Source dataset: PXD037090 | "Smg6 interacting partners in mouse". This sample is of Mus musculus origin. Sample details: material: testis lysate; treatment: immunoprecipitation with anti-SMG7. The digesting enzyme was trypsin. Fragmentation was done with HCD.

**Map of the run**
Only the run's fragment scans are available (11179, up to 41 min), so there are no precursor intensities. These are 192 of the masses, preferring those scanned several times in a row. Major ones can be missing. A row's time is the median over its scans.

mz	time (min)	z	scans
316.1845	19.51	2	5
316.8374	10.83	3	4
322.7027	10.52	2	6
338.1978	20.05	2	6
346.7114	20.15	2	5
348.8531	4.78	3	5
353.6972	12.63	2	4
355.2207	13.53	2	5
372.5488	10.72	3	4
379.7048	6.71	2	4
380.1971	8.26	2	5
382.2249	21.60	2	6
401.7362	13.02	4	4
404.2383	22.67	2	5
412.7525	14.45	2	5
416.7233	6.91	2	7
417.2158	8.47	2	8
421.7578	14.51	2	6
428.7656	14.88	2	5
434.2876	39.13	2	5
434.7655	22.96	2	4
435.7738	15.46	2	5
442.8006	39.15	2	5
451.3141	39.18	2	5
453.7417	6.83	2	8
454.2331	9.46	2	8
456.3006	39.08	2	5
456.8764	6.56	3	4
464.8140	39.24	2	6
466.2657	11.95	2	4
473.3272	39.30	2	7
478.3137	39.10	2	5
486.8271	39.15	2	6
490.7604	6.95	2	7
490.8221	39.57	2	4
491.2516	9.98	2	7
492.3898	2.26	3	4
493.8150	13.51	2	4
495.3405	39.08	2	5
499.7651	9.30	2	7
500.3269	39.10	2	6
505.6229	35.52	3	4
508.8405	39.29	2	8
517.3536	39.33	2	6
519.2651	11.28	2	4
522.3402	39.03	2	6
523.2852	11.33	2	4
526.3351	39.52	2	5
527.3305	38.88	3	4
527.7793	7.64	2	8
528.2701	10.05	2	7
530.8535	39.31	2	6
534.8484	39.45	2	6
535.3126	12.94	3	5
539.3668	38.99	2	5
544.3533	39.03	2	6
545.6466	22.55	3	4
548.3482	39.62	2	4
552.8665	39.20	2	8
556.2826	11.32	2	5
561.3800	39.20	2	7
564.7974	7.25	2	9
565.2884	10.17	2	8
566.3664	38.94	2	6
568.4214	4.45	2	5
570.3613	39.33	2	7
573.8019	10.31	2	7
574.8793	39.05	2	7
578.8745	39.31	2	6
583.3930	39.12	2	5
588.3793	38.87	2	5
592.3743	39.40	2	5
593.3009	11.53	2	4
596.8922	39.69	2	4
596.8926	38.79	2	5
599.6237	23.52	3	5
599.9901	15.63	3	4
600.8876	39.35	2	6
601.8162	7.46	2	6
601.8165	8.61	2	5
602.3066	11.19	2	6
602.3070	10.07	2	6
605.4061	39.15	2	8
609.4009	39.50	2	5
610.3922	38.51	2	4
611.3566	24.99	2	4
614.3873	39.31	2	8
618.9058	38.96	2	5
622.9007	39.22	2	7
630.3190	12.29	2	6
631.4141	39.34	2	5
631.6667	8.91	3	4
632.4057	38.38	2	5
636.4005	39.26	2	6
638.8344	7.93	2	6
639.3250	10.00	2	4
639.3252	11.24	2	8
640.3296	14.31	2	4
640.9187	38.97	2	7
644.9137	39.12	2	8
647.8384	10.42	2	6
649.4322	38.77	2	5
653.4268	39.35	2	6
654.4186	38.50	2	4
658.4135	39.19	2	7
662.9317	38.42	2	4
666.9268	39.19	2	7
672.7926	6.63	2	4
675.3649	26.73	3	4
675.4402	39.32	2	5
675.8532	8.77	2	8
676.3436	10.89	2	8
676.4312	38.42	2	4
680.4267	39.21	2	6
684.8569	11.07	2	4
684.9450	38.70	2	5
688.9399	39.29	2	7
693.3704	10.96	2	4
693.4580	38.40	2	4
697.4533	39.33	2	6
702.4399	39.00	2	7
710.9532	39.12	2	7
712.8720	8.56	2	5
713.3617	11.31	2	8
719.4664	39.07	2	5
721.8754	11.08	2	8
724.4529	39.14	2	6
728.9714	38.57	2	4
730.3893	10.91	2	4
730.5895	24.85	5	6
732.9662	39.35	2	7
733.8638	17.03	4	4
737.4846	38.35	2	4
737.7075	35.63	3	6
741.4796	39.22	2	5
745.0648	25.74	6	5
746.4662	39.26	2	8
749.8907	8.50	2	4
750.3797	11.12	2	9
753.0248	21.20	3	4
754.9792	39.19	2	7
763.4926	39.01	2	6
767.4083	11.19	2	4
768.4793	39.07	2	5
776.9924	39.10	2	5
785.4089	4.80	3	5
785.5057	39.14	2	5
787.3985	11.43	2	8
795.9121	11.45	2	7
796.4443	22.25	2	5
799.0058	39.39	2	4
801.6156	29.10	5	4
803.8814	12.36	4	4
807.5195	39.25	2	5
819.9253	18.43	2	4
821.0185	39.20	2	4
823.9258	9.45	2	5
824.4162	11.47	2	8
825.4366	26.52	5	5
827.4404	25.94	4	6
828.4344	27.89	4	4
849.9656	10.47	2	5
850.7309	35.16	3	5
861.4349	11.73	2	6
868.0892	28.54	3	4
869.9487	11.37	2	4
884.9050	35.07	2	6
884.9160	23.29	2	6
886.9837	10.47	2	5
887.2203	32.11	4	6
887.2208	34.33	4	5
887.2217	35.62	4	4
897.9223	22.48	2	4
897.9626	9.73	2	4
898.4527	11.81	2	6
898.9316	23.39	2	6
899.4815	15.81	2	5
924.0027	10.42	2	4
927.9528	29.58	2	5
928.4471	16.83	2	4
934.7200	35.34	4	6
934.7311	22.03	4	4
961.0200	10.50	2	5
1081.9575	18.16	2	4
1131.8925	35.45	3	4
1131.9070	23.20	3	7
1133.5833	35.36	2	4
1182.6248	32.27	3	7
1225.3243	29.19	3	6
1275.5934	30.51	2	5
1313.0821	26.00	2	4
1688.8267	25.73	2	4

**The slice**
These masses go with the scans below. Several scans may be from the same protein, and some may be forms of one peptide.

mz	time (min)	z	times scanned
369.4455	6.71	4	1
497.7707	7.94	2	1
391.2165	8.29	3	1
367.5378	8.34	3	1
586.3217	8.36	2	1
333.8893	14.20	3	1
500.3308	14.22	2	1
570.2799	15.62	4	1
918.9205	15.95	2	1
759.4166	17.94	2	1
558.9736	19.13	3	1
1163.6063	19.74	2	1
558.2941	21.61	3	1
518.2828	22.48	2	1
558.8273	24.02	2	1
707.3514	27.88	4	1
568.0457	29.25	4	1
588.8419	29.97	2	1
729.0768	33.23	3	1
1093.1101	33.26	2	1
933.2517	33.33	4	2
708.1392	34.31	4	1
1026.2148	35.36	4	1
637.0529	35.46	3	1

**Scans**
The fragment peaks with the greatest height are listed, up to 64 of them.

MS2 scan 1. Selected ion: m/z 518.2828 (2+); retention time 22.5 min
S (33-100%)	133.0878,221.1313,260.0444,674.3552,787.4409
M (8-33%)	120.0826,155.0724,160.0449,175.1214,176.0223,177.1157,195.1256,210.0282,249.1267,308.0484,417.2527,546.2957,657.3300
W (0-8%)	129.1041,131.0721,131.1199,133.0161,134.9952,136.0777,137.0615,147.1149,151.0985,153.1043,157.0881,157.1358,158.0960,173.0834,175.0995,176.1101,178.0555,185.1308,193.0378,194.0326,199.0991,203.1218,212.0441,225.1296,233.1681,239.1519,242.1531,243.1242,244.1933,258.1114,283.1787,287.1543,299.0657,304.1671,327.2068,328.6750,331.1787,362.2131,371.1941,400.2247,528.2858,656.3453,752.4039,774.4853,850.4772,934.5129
Labelled peaks:
175.1214: y1 +R
304.1671: y2 +E
417.2527: y3 +L
546.2957: y4 +E
674.3552: y5 +Q
787.4409: y6 +L
934.5129: y7 +F
249.1267: b2 +TF
362.2131: b3 +L
158.0960: y1-NH3
400.2247: y3-NH3
528.2858: y4-H2O
656.3453: y5-H2O
657.3300: y5-NH3
328.6750: y5-H2O(2+)
221.1313: a2
242.1531: LQ internal
258.1114: QE internal
120.0826: immonium F
Sequences that fit:
- TFLQELER: very high, 99%

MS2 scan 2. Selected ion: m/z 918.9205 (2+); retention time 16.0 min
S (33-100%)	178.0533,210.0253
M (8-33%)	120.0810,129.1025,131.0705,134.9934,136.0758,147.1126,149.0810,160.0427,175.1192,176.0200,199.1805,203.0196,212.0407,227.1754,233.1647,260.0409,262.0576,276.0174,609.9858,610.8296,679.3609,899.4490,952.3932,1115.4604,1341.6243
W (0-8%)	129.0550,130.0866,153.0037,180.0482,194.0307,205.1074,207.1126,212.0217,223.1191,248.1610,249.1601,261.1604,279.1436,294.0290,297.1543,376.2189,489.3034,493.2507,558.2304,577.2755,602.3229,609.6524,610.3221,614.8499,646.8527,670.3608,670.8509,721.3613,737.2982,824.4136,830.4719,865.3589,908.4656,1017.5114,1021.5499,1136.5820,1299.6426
Labelled peaks:
147.1126: y1 +K
908.4656: y8
1021.5499: y9 +L
1136.5820: y10 +D
1299.6426: y11 +Y
129.1025: y1-H2O
130.0866: y1-NH3
207.1126: a2
136.0758: immonium Y
Sequences that fit:
- AYGDMYDLSTSTQEKK: high, 85%

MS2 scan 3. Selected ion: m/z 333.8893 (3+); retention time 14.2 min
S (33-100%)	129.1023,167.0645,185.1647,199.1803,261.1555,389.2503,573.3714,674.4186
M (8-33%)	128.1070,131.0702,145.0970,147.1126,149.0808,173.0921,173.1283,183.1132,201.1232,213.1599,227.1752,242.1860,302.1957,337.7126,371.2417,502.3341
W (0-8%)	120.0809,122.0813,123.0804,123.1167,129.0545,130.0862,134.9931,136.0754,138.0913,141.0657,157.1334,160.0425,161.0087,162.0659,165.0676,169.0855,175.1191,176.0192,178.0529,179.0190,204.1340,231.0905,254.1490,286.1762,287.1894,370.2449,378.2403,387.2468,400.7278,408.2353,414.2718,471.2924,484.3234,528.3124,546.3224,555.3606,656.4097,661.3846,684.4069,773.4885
Labelled peaks:
147.1126: y1 +K
204.1340: y2 +G
261.1555: y3 +G
389.2503: y4 +K
502.3341: y5 +L
573.3714: y6 +A
287.1894: y6(2+)
674.4186: y7 +T
337.7126: y7(2+)
773.4885: y8 +V
387.2468: y8(2+)
227.1752: b2 +LL
129.1023: y1-H2O
130.0862: y1-NH3
371.2417: y4-H2O
656.4097: y7-H2O
378.2403: y8-H2O(2+)
199.1803: a2
145.0970: TA-CO internal
173.0921: TA internal
173.1283: VT-CO internal
183.1132: VT-H2O internal
185.1647: LV-CO internal
201.1232: VT internal
213.1599: LV internal
242.1860: LK internal
286.1762: TAL internal
370.2449: ALKG internal
414.2718: TALK internal
Sequences that fit:
- LLVTALKGGK: very high, 99%

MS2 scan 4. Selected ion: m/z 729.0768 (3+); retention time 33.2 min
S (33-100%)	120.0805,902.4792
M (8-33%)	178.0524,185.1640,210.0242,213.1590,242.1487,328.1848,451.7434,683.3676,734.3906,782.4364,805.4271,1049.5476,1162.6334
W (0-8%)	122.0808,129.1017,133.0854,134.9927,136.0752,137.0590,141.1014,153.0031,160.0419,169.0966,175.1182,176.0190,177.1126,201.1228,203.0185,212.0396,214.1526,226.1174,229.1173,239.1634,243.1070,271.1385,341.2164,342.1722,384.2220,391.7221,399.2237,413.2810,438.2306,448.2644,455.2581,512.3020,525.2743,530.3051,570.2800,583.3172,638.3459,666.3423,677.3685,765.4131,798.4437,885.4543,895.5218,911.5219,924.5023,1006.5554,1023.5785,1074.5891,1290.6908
Labelled peaks:
175.1182: y1 +R
530.3051: y4 +QNL
677.3685: y5 +F
734.3906: y6 +G
805.4271: y7 +A
902.4792: y8 +P
451.7434: y8(2+)
1049.5476: y9 +F
525.2743: y9(2+)
1162.6334: y10 +I
1290.6908: y11 +Q
213.1590: b2 +VL
328.1848: b3 +D
512.3020: b5 +IA
683.3676: b7 +GN
782.4364: b8 +V
895.5218: b9 +I
1023.5785: b10 +Q
885.4543: y8-NH3
666.3423: b7-NH3
765.4131: b8-NH3
1006.5554: b10-NH3
185.1640: a2
141.1014: PA-CO internal
169.0966: PA internal
201.1228: LD-CO internal
214.1526: IQ-CO internal
226.1174: PAG internal
229.1173: LD internal
242.1487: IQ internal
243.1070: QN internal
271.1385: GNV internal
341.2164: VIQ internal
384.2220: GNVI internal
455.2581: NVIQ internal
120.0805: immonium F
Sequences that fit:
- VLDIAGNVIQIFPAGFQNLR: very high, 99%

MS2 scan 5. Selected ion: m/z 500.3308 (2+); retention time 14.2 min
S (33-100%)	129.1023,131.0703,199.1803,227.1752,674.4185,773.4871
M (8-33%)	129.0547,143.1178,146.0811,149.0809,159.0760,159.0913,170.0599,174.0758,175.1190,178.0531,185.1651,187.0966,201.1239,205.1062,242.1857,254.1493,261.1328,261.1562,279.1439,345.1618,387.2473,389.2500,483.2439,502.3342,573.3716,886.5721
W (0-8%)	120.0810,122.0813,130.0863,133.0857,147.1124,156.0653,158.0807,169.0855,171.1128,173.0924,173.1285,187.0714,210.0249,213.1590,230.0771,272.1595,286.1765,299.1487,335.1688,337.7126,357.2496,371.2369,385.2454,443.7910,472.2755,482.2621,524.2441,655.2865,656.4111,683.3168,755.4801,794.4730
Same neutral mass as scan 3, in a different charge state and at about the same time. Recurring here: that scan's y3, y4, y5, y6, y7, y7(2+), y8 and y8(2+).
Labelled peaks:
147.1124: y1 +K
261.1562: y3 +GG
389.2500: y4 +K
502.3342: y5 +L
573.3716: y6 +A
674.4185: y7 +T
337.7126: y7(2+)
773.4871: y8 +V
387.2473: y8(2+)
886.5721: y9 +L
443.7910: y9(2+)
227.1752: b2 +LL
129.1023: y1-H2O
130.0863: y1-NH3
371.2369: y4-H2O
656.4111: y7-H2O
755.4801: y8-H2O
199.1803: a2
173.0924: TA internal
173.1285: VT-CO internal
185.1651: LV-CO internal
201.1239: VT internal
213.1590: LV internal
242.1857: LK internal
254.1493: VTA-H2O internal
272.1595: VTA internal
286.1765: TAL internal
385.2454: LVTA internal
Sequences that fit:
- LLVTALKGGK: very high, 99%

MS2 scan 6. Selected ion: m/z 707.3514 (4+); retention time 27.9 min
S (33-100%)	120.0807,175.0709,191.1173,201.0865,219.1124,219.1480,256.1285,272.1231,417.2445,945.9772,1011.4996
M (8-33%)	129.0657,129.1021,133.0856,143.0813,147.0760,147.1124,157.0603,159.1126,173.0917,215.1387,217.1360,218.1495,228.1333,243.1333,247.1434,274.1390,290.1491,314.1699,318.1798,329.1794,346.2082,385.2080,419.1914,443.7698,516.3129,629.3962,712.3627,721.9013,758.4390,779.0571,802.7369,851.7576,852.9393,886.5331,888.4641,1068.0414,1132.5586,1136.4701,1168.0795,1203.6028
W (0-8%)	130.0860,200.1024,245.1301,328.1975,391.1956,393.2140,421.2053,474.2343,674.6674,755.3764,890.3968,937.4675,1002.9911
Labelled peaks:
147.1124: y1 +K
218.1495: y2 +A
346.2082: y3 +Q
417.2445: y4 +A
516.3129: y5 +V
629.3962: y6 +L
758.4390: y7 +E
886.5331: y8 +K
443.7698: y8(2+)
721.9013: y13(2+)
852.9393: y15(2+) +FD
888.4641: y16(2+) +A
945.9772: y17(2+) +D
1011.4996: y18(2+) +M
674.6674: y18(3+)
1068.0414: y19(2+) +I
712.3627: y19(3+)
1132.5586: y20(2+) +E
755.3764: y20(3+)
1168.0795: y21(2+) +A
779.0571: y21(3+)
1203.6028: y22(2+) +A
802.7369: y22(3+)
851.7576: y23(3+) +F
175.0709: b2 +SS
274.1390: b3 +V
421.2053: b4 +F
129.1021: y1-H2O
130.0860: y1-NH3
328.1975: y3-H2O
329.1794: y3-NH3
937.4675: y17-NH3(2+)
1002.9911: y18-NH3(2+)
157.0603: b2-H2O
256.1285: b3-H2O
474.2343: b5-H2O
147.0760: a2
393.2140: a4
143.0813: AA internal
173.0917: AE-CO internal
191.1173: FA-CO internal
200.1024: AQ internal
201.0865: AE internal
215.1387: EI-CO internal
217.1360: IM-CO internal
219.1124: FA internal
219.1480: VF-CO internal
243.1333: EI internal
245.1301: IM internal
247.1434: VF internal
272.1231: AAE internal
290.1491: FAA internal
314.1699: AEI internal
318.1798: VFA internal
385.2080: AAEI internal
419.1914: FAAE internal
120.0807: immonium F
Sequences that fit:
- SSVFAAEIMDAFDRSPTDKELVAQAK: very high, 99%

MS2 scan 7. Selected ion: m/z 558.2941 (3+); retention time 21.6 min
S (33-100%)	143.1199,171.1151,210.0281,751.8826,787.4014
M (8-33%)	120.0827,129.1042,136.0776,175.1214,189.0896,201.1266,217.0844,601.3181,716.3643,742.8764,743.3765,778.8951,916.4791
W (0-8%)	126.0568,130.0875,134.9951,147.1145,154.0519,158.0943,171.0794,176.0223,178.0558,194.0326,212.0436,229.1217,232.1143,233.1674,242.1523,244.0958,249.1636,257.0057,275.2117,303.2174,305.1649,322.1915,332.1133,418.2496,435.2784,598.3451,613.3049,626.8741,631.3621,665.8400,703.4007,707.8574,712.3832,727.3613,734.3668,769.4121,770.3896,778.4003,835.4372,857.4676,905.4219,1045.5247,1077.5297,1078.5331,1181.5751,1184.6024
Labelled peaks:
175.1214: y1 +R
322.1915: y2 +F
435.2784: y3 +L
598.3451: y4 +Y
712.3832: y5 +N
769.4121: y6 +G
916.4791: y7 +F
1045.5247: y8 +E
601.3181: y9(2+) +R
665.8400: y10(2+) +E
716.3643: y11(2+) +T
751.8826: y12(2+) +A
787.4014: y13(2+) +A
171.1151: b2 +VA
242.1523: b3 +A
158.0943: y1-NH3
305.1649: y2-NH3
418.2496: y3-NH3
1184.6024: y9-NH3
707.8574: y11-NH3(2+)
742.8764: y12-H2O(2+)
743.3765: y12-NH3(2+)
778.4003: y13-H2O(2+)
778.8951: y13-NH3(2+)
143.1199: a2
120.0827: immonium F
136.0776: immonium Y
Sequences that fit:
- VAATEREFGNYLFR: high, 90%

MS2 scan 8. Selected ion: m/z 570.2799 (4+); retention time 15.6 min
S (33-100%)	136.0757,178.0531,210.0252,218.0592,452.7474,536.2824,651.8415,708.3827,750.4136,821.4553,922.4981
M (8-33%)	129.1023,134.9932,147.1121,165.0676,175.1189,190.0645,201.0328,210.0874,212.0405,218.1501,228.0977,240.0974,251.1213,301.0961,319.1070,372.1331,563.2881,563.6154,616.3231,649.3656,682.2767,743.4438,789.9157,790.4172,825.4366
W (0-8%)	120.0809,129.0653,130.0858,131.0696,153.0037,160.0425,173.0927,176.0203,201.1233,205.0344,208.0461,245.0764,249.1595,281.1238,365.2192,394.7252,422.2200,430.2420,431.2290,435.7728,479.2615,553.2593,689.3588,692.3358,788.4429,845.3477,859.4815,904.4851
Labelled peaks:
175.1189: y1 +R
689.3588: y5
616.3231: y10(2+)
651.8415: y11(2+) +A
708.3827: y12(2+) +L
789.9157: y13(2+) +Y
825.4366: y14(2+) +A
240.0974: b2-NH3
682.2767: b6-H2O
845.3477: b7-H2O
136.0757: immonium Y
790.4172: y13(2+) 13C
Sequences that fit:
- QQQDEAYLASLRADQEKER: high, 90%

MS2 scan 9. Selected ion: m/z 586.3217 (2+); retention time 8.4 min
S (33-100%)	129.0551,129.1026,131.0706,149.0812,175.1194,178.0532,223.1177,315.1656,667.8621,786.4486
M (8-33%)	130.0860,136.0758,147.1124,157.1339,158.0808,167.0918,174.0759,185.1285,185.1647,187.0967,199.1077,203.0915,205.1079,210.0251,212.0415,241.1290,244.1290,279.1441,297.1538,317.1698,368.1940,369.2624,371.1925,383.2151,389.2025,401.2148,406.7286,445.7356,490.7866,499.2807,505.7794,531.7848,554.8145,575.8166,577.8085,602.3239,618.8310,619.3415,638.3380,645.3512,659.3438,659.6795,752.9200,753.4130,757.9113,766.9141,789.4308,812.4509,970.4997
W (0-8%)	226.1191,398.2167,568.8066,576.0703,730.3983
Labelled peaks:
175.1194: y1 +R
383.2151: y3 +HA
645.3512: y5 +YV
185.1285: b2 +AL
789.4308: b7
970.4997: y8-NH3
157.1339: a2
577.8085: parent-NH3(2+)
136.0758: immonium Y
Sequences that fit:
- ALGREYVHAR: high, 90%

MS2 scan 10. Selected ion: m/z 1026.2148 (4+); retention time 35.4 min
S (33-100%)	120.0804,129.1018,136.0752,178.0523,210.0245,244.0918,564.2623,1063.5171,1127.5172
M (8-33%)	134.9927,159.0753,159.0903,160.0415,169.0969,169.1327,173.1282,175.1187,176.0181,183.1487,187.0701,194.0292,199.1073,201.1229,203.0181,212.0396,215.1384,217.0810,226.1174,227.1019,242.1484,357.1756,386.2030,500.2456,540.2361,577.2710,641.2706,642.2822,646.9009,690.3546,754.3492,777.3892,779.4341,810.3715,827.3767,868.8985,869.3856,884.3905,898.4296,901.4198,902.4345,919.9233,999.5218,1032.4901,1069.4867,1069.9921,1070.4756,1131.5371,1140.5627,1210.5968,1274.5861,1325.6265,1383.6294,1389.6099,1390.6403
Labelled peaks:
175.1187: y1 +R
641.2706: y5
754.3492: y6 +L
901.4198: y7 +F
1127.5172: y9 +PE
564.2623: y9(2+)
1274.5861: y10 +F
1389.6099: y11 +D
201.1229: b2 +SL
386.2030: b4 +GQ
500.2456: b5 +N
827.3767: b8 +PTE
898.4296: b9 +A
1140.5627: b11 +EL
1383.6294: b13 +QD
577.2710: y5-CH4SO
690.3546: y6-CH4SO
884.3905: y7-NH3
1063.5171: y9-CH4SO
810.3715: b8-NH3
173.1282: a2
244.0918: ADG internal
357.1756: LQD internal
120.0804: immonium F
Sequences that fit:
- SLGQNPTEAELQDMINEVDADGNGTIDFPEFLTM[+15.9949]M[+15.9949]AR: high, 90%

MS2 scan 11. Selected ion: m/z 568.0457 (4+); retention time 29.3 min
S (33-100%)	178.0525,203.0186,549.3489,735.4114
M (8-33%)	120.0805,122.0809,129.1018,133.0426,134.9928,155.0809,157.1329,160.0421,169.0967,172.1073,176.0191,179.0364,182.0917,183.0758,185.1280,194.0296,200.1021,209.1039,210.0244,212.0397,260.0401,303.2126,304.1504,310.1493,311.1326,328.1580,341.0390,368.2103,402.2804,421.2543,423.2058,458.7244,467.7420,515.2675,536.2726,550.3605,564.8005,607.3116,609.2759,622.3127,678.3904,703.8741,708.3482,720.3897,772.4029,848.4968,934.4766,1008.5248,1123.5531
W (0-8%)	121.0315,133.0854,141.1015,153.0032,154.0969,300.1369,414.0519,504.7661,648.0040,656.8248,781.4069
Labelled peaks:
303.2126: y2 +RK
402.2804: y3 +V
549.3489: y4 +F
678.3904: y5 +E
735.4114: y6 +G
368.2103: y6(2+)
848.4968: y7 +L
1008.5248: y8 +C[+57.0215]
504.7661: y8(2+)
1123.5531: y9 +D
703.8741: y12(2+) +ALV
772.4029: y13(2+) +H
515.2675: y13(3+)
648.0040: y17(3+)
200.1021: b2 +QA
328.1580: b3 +Q
708.3482: b19(3+)
129.1018: y1-H2O
182.0917: b2-H2O
183.0758: b2-NH3
310.1493: b3-H2O
311.1326: b3-NH3
609.2759: b6-H2O
423.2058: b8-H2O(2+)
458.7244: b9-H2O(2+)
564.8005: b11-H2O(2+)
622.3127: b12-H2O(2+)
172.1073: a2
141.1015: PA-CO internal
157.1329: AL-CO internal
169.0967: PA internal
185.1280: AL internal
209.1039: HA internal
300.1369: PAM internal
421.2543: VHAL internal
120.0805: immonium F
133.0426: immonium C(cam)
Sequences that fit:
- QAQPAMVHALVDC[+57.0215]LGEFVRK: very high, 99%

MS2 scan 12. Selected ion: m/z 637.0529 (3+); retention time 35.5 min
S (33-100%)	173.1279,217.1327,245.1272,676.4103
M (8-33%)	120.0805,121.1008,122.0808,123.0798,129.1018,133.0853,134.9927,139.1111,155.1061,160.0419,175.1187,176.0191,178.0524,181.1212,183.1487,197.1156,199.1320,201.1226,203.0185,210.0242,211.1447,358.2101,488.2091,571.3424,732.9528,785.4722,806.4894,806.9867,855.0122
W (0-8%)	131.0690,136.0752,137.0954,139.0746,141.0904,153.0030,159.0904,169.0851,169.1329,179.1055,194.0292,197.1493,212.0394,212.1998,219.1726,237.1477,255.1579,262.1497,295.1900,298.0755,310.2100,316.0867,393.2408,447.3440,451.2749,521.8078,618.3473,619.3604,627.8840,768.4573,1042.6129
Labelled peaks:
175.1187: y1 +R
785.4722: y6
393.2408: y6(2+)
1042.6129: y9 +GSL
521.8078: y9(2+)
571.3424: y10(2+) +V
627.8840: y11(2+) +L
676.4103: y12(2+) +P
732.9528: y13(2+) +L
806.4894: y14(2+) +F
855.0122: y15(2+) +P
201.1226: b2 +SL
768.4573: b7
173.1279: a2
310.2100: PLV internal
358.2101: LPF internal
120.0805: immonium F
806.9867: y14(2+) 13C
Sequences that fit:
- SLPFLPLVGSLPFLPRR: very high, 99%

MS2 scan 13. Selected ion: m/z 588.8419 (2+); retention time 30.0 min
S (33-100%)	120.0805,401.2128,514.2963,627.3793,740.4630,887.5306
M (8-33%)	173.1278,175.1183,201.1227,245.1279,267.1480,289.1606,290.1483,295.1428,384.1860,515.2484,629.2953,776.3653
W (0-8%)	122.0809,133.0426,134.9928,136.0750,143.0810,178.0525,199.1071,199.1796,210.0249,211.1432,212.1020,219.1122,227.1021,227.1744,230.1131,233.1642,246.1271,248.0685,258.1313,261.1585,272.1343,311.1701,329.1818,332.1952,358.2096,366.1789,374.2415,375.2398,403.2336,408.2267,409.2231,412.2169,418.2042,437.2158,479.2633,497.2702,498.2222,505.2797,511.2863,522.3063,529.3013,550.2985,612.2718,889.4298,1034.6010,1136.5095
Labelled peaks:
175.1183: y1 +R
401.2128: y3 +PE
514.2963: y4 +L
627.3793: y5 +L
740.4630: y6 +L
887.5306: y7 +F
1034.6010: y8 +F
143.0810: b2 +AA
290.1483: b3 +F
437.2158: b4 +F
550.2985: b5 +L
384.1860: y3-NH3
497.2702: y4-NH3
409.2231: a4
522.3063: a5
199.1071: PE-CO internal
199.1796: LL-CO internal
211.1432: LP internal
219.1122: AF internal
227.1021: PE internal
227.1744: LL internal
233.1642: FL-CO internal
261.1585: FL internal
267.1480: FF-CO internal
295.1428: FF internal
366.1789: AFF internal
374.2415: FLL internal
408.2267: FFL internal
479.2633: AFFL internal
120.0805: immonium F
Sequences that fit:
- AAFFLLLPER: very high, 99%

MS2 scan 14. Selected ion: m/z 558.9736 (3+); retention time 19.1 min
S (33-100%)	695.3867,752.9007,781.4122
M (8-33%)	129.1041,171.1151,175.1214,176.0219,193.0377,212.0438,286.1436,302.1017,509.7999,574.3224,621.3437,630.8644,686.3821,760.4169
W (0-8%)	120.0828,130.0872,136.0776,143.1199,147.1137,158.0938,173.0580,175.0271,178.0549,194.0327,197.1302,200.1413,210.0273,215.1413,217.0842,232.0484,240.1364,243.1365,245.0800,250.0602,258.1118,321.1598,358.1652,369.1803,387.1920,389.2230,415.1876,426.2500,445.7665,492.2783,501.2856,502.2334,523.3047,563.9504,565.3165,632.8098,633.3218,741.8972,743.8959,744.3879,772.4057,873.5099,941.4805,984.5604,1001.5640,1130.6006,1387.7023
Labelled peaks:
175.1214: y1 +R
621.3437: y5
389.2230: y6(2+) +R
445.7665: y7(2+) +I
509.7999: y8(2+) +Q
574.3224: y9(2+) +E
630.8644: y10(2+) +L
695.3867: y11(2+) +E
752.9007: y12(2+) +D
781.4122: y13(2+) +G
171.1151: b2 +LG
286.1436: b3 +D
415.1876: b4 +E
158.0938: y1-NH3
321.1598: y2-NH3
760.4169: y6-NH3
873.5099: y7-NH3
1001.5640: y8-NH3
501.2856: y8-NH3(2+)
1130.6006: y9-NH3
565.3165: y9-H2O(2+)
686.3821: y11-H2O(2+)
743.8959: y12-H2O(2+)
744.3879: y12-NH3(2+)
772.4057: y13-H2O(2+)
741.8972: b13-H2O(2+)
143.1199: a2
387.1920: a4
173.0580: GD internal
215.1413: EL-CO internal
217.0842: DE-CO internal
243.1365: EL internal
245.0800: DE internal
258.1118: EQ internal
302.1017: GDE internal
358.1652: DEL internal
136.0776: immonium Y
Sequences that fit:
- LGDELEQIRPSVYR: high, 90%

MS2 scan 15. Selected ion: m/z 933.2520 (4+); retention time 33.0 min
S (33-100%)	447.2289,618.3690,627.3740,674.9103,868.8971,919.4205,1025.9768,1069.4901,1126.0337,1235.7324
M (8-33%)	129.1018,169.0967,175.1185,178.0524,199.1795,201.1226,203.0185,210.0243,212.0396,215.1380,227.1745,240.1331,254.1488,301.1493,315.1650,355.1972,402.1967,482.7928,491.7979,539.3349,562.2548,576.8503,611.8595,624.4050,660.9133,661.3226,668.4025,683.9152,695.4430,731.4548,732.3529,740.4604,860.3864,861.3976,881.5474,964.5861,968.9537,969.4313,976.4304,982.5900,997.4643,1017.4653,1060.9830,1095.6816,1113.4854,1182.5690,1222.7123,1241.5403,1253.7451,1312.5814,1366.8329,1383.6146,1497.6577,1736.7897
Labelled peaks: nothing assigned
Sequences that fit: no confident match

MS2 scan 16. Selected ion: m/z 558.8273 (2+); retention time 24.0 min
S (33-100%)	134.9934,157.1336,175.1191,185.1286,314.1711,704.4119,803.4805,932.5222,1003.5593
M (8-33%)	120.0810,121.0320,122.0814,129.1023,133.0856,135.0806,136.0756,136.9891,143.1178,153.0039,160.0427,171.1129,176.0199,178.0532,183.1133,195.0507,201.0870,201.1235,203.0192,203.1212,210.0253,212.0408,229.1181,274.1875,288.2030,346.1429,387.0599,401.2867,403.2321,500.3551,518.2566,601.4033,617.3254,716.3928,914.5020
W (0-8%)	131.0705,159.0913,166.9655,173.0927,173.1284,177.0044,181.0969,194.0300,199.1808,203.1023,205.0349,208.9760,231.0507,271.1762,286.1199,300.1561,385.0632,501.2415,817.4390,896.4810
Labelled peaks:
175.1191: y1 +R
288.2030: y2 +L
401.2867: y3 +L
500.3551: y4 +V
601.4033: y5 +T
704.4119: y6 +C
803.4805: y7 +V
932.5222: y8 +E
1003.5593: y9 +A
185.1286: b2 +LA
314.1711: b3 +E
271.1762: y2-NH3
157.1336: a2
173.0927: AE-CO internal
173.1284: TV-CO internal
183.1133: TV-H2O internal
201.0870: AE internal
201.1235: TV internal
229.1181: EV internal
300.1561: AEV internal
Sequences that fit:
- LAEVCTVLLR: very high, 99%

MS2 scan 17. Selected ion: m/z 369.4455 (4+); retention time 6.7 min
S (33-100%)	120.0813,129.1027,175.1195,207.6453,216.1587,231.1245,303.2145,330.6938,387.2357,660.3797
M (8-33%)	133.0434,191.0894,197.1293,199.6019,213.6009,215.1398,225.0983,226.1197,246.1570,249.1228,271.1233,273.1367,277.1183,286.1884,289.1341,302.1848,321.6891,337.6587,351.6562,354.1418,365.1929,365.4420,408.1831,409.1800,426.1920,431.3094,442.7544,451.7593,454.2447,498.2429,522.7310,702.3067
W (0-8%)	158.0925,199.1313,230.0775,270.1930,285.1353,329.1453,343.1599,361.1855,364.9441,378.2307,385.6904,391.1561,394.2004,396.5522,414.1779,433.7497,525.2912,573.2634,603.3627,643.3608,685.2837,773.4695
Labelled peaks:
175.1195: y1 +R
246.1570: y2 +A
361.1855: y3 +D
498.2429: y4 +H
225.0983: b2 +HS
354.1418: b3 +E
158.0925: y1-NH3
454.2447: y8-NH3(2+)
Sequences that fit:
- HSEPVQGLKHDAR at M+1: moderate, 80%

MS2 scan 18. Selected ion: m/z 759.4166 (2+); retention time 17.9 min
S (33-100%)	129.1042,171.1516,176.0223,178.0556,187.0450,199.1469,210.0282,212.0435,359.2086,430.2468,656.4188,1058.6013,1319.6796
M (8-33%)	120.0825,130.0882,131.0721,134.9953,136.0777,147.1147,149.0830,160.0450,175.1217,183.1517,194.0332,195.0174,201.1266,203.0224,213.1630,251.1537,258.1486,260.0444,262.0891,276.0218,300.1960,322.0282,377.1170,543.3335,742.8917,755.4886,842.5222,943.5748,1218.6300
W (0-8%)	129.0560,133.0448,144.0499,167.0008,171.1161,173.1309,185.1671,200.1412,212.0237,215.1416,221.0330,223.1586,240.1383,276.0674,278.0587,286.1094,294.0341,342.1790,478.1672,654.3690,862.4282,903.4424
Labelled peaks:
175.1217: y1 +R
359.2086: y3 +PS
430.2468: y4 +A
543.3335: y5 +I
656.4188: y6 +L
755.4886: y7 +V
842.5222: y8 +S
943.5748: y9 +T
1058.6013: y10 +D
1218.6300: y11 +C[+57.0215]
1319.6796: y12 +T
199.1469: b2 +VV
300.1960: b3 +T
342.1790: y3-NH3
171.1516: a2
377.1170: TC[+57.0215]D internal
478.1672: TC[+57.0215]DT internal
133.0448: immonium C(cam)
Sequences that fit:
- VVTC[+57.0215]DTSVLIAPSR: high, 90%

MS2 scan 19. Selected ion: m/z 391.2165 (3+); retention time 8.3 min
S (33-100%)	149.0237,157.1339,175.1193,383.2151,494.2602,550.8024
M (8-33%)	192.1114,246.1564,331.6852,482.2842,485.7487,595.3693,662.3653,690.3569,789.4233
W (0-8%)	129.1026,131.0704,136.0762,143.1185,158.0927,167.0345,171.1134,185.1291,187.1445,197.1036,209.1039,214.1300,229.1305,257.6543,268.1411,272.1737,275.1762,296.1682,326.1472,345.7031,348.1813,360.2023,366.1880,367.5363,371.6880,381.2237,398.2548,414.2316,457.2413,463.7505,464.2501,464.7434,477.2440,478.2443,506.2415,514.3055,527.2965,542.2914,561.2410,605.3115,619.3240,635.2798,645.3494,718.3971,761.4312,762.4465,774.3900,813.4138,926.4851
Same neutral mass as scan 9, at another charge and at about the same time. The peaks in common include scan 9's b2, b7, y1, y3 and y5.
Labelled peaks:
175.1193: y1 +R
246.1564: y2 +A
383.2151: y3 +H
192.1114: y3(2+)
482.2842: y4 +V
645.3494: y5 +Y
774.3900: y6 +E
494.2602: y8(2+) +GR
550.8024: y9(2+) +L
367.5363: y9(3+)
185.1291: b2 +AL
398.2548: b4 +GR
527.2965: b5 +E
690.3569: b6 +Y
789.4233: b7 +V
926.4851: b8 +H
463.7505: b8(2+)
158.0927: y1-NH3
229.1305: y2-NH3
366.1880: y3-NH3
457.2413: y7-NH3(2+)
485.7487: y8-NH3(2+)
542.2914: y9-NH3(2+)
381.2237: b4-NH3
157.1339: a2
662.3653: a6
761.4312: a7
143.1185: LG-CO internal
171.1134: LG internal
209.1039: HA internal
214.1300: GR internal
136.0762: immonium Y
464.2501: b8(2+) 13C
Sequences that fit:
- ALGREYVHAR: very high, 99%

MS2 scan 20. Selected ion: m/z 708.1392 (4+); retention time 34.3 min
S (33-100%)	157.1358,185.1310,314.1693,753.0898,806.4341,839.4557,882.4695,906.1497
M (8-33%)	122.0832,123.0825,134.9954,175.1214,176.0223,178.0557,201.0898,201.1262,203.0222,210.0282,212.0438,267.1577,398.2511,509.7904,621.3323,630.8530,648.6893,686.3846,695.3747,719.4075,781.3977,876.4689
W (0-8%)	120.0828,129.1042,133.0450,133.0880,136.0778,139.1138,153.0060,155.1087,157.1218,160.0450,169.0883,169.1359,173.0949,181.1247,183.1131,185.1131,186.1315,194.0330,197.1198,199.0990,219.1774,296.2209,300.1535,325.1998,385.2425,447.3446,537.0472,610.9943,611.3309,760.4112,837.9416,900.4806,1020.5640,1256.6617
Against scan 14, this peptide measures about 1154.63 Da heavier. The peaks in common include that scan's y5, y8(2+), y10(2+), y11(2+) and y13(2+).
Labelled peaks:
621.3323: y5
509.7904: y8(2+) +QIR
630.8530: y10(2+) +LE
695.3747: y11(2+) +E
781.3977: y13(2+) +GD
837.9416: y14(2+) +L
610.9943: y15(3+) +R
648.6893: y16(3+) +L
686.3846: y17(3+) +L
719.4075: y18(3+) +V
753.0898: y19(3+) +T
806.4341: y20(3+) +C[+57.0215]
839.4557: y21(3+) +V
882.4695: y22(3+) +E
906.1497: y23(3+) +A
314.1693: b3 +LAE
760.4112: y6-NH3
1020.5640: y17-NH3(2+)
300.1535: AEV internal
398.2511: QIR internal
611.3309: y15(3+) 13C
Sequences that fit:
- LAEVC[+57.0215]TVLLRLGDELEQIRPSVYR: very high, 99%

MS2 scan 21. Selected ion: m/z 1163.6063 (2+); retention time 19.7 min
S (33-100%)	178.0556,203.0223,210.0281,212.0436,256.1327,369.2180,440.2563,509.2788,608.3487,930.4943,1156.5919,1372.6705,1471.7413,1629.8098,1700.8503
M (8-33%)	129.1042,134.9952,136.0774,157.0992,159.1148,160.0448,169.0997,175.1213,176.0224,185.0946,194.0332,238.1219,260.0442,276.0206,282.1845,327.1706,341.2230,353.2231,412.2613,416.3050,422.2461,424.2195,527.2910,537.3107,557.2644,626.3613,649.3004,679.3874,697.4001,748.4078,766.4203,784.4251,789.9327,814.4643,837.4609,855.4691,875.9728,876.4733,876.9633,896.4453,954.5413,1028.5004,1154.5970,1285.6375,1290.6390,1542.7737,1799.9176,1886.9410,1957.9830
Labelled peaks:
416.3050: y3 +LRK
930.4943: y7
1156.5919: y9 +PE
1285.6375: y10 +E
1372.6705: y11 +S
1471.7413: y12 +V
1542.7737: y13 +A
1629.8098: y14 +S
1700.8503: y15 +A
1799.9176: y16 +V
1886.9410: y17 +S
1957.9830: y18 +A
185.0946: b2 +SP
256.1327: b3 +A
369.2180: b4 +L
440.2563: b5 +A
527.2910: b6 +S
626.3613: b7 +V
697.4001: b8 +A
784.4251: b9 +S
855.4691: b10 +A
954.5413: b11 +V
129.1042: y1-H2O
238.1219: b3-H2O
422.2461: b5-H2O
509.2788: b6-H2O
608.3487: b7-H2O
679.3874: b8-H2O
766.4203: b9-H2O
837.4609: b10-H2O
157.0992: a2
341.2230: a4
412.2613: a5
1154.5970: parent-H2O(2+)
169.0997: PA internal
282.1845: PAL internal
353.2231: PALA internal
Sequences that fit:
- SPALASVASAVSEPEPQC[+57.0215]ELRK: high, 90%

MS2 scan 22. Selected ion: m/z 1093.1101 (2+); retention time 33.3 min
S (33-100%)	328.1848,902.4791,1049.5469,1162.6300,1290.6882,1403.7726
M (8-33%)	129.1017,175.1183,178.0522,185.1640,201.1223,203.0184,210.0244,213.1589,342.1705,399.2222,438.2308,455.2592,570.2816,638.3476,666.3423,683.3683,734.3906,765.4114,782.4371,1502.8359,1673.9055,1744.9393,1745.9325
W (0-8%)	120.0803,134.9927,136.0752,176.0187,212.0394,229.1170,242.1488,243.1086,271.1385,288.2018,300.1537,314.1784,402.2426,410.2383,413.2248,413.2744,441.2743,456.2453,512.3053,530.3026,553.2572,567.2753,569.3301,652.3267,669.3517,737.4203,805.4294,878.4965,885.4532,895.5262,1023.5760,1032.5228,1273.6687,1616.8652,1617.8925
Same neutral mass as scan 4, in a different charge state and at about the same time. The peaks in common include scan 4's y1, y4, y6, y7, y8, y9, y10 and y11.
Labelled peaks:
175.1183: y1 +R
288.2018: y2 +L
402.2426: y3 +N
530.3026: y4 +Q
734.3906: y6 +GF
805.4294: y7 +A
902.4791: y8 +P
1049.5469: y9 +F
1162.6300: y10 +I
1290.6882: y11 +Q
1403.7726: y12 +I
1502.8359: y13 +V
1673.9055: y15 +GN
1744.9393: y16 +A
213.1589: b2 +VL
328.1848: b3 +D
512.3053: b5 +IA
569.3301: b6 +G
683.3683: b7 +N
782.4371: b8 +V
895.5262: b9 +I
1023.5760: b10 +Q
885.4532: y8-NH3
1032.5228: y9-NH3
1273.6687: y11-NH3
666.3423: b7-NH3
765.4114: b8-NH3
878.4965: b9-NH3
185.1640: a2
201.1223: LD-CO internal
229.1170: LD internal
242.1488: IQ internal
243.1086: QN internal
271.1385: GNV internal
300.1537: DIA internal
455.2592: NVIQ internal
120.0803: immonium F
1745.9325: y16 13C
Sequences that fit:
- VLDIAGNVIQIFPAGFQNLR: very high, 99%

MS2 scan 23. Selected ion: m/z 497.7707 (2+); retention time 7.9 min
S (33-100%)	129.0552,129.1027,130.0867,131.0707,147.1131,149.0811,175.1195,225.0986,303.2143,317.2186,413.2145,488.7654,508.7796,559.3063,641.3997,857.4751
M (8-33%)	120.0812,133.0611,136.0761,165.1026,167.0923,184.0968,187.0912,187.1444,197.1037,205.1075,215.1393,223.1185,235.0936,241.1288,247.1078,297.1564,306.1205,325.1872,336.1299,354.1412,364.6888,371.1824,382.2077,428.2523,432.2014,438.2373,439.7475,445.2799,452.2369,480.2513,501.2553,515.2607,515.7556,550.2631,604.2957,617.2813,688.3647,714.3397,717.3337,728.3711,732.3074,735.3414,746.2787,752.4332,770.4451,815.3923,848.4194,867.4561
Labelled peaks:
147.1131: y1 +K
317.2186: y3 +GL
445.2799: y4 +Q
641.3997: y6 +PV
770.4451: y7 +E
857.4751: y8 +S
225.0986: b2 +HS
354.1412: b3 +E
550.2631: b5 +PV
735.3414: b7 +QG
129.1027: y1-H2O
130.0867: y1-NH3
428.2523: y4-NH3
752.4332: y7-H2O
336.1299: b3-H2O
717.3337: b7-H2O
197.1037: a2
488.7654: parent-H2O(2+)
325.1872: PVQ internal
382.2077: PVQG internal
Sequences that fit:
- HSEPVQGLK: very high, 99%

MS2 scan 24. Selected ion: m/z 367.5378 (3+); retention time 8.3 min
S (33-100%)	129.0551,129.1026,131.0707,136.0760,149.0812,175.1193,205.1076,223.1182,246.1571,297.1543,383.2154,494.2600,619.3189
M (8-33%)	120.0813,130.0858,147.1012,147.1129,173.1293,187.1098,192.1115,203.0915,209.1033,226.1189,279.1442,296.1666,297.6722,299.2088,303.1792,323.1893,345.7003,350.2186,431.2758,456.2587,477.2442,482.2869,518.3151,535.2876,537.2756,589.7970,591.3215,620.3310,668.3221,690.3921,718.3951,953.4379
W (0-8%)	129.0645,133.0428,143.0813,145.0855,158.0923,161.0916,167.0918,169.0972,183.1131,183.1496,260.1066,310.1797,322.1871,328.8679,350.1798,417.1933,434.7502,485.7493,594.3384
Compared with scan 19, the neutral mass is about 71.04 Da lighter. Recurring here: that scan's y1, y2, y3, y3(2+), y4 and y8(2+). Shifted by that mass: scan 19's b5 to 456.2587 (b4 here), b6 to 619.3189 (b5 here), b7 to 718.3951 (b6 here).
Labelled peaks:
175.1193: y1 +R
246.1571: y2 +A
383.2154: y3 +H
192.1115: y3(2+)
482.2869: y4 +V
494.2600: y8(2+)
456.2587: b4
619.3189: b5 +Y
718.3951: b6 +V
158.0923: y1-NH3
485.7493: y8-NH3(2+)
591.3215: a5
690.3921: a6
136.0760: immonium Y
Sequences that fit:
- LGREYVHAR: very high, 99%

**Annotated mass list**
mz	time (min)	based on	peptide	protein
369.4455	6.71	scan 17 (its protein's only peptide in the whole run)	HSEPVQGLKHDAR at M+1 (uncertain)	Tsc22d4, if the peptide is right (rests on one peptide)
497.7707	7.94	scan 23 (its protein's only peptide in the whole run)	HSEPVQGLK	Tsc22d4 (rests on one peptide)
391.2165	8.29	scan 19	ALGREYVHAR	Bok
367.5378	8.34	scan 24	LGREYVHAR	Bok
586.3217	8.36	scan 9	ALGREYVHAR	Bok
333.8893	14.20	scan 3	LLVTALKGGK	Lrrc69
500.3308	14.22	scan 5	LLVTALKGGK	Lrrc69
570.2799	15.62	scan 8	QQQDEAYLASLRADQEKER	Faf2
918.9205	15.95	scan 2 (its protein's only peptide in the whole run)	AYGDMYDLSTSTQEKK	Rmdn2 (rests on one peptide)
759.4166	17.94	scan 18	VVTC[+57.0215]DTSVLIAPSR	Fam8a1
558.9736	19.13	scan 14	LGDELEQIRPSVYR	Bok
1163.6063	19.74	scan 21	SPALASVASAVSEPEPQC[+57.0215]ELRK	Fam8a1
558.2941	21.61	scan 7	VAATEREFGNYLFR	Fkbp6
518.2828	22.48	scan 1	TFLQELER	Myo18a
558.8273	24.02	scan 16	LAEVCTVLLR	Bok
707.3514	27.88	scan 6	SSVFAAEIMDAFDRSPTDKELVAQAK	Bok
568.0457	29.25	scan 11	QAQPAMVHALVDC[+57.0215]LGEFVRK	Bok
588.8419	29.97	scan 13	AAFFLLLPER	Bok
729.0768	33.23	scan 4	VLDIAGNVIQIFPAGFQNLR	Lrrc69
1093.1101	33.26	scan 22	VLDIAGNVIQIFPAGFQNLR	Lrrc69
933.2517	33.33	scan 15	not assigned	-
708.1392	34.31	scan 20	LAEVC[+57.0215]TVLLRLGDELEQIRPSVYR	Bok
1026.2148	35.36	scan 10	SLGQNPTEAELQDMINEVDADGNGTIDFPEFLTM[+15.9949]M[+15.9949]AR	Calm1
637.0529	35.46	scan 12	SLPFLPLVGSLPFLPRR	Cyp17a1

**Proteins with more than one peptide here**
- Scans 3, 4, 5 and 22: 2 peptides of Leucine-rich repeat-containing protein 69 (Lrrc69, Q9D9Q0). These scans cover residues 5-14 and 203-222 of its 347 residues.
- Scans 6, 9, 11, 13, 14, 16, 19, 20 and 24: 8 peptides of Bcl-2-related ovarian killer protein (Bok, O35425). These scans cover residues 7-42, 64-87, 141-160 and 204-213 of its 213 residues.
- Scans 18 and 21: 2 peptides of Family with sequence similarity 8, member A1 (Fam8a1, Q3URQ4). These scans cover residues 45-66 and 326-339 of its 399 residues.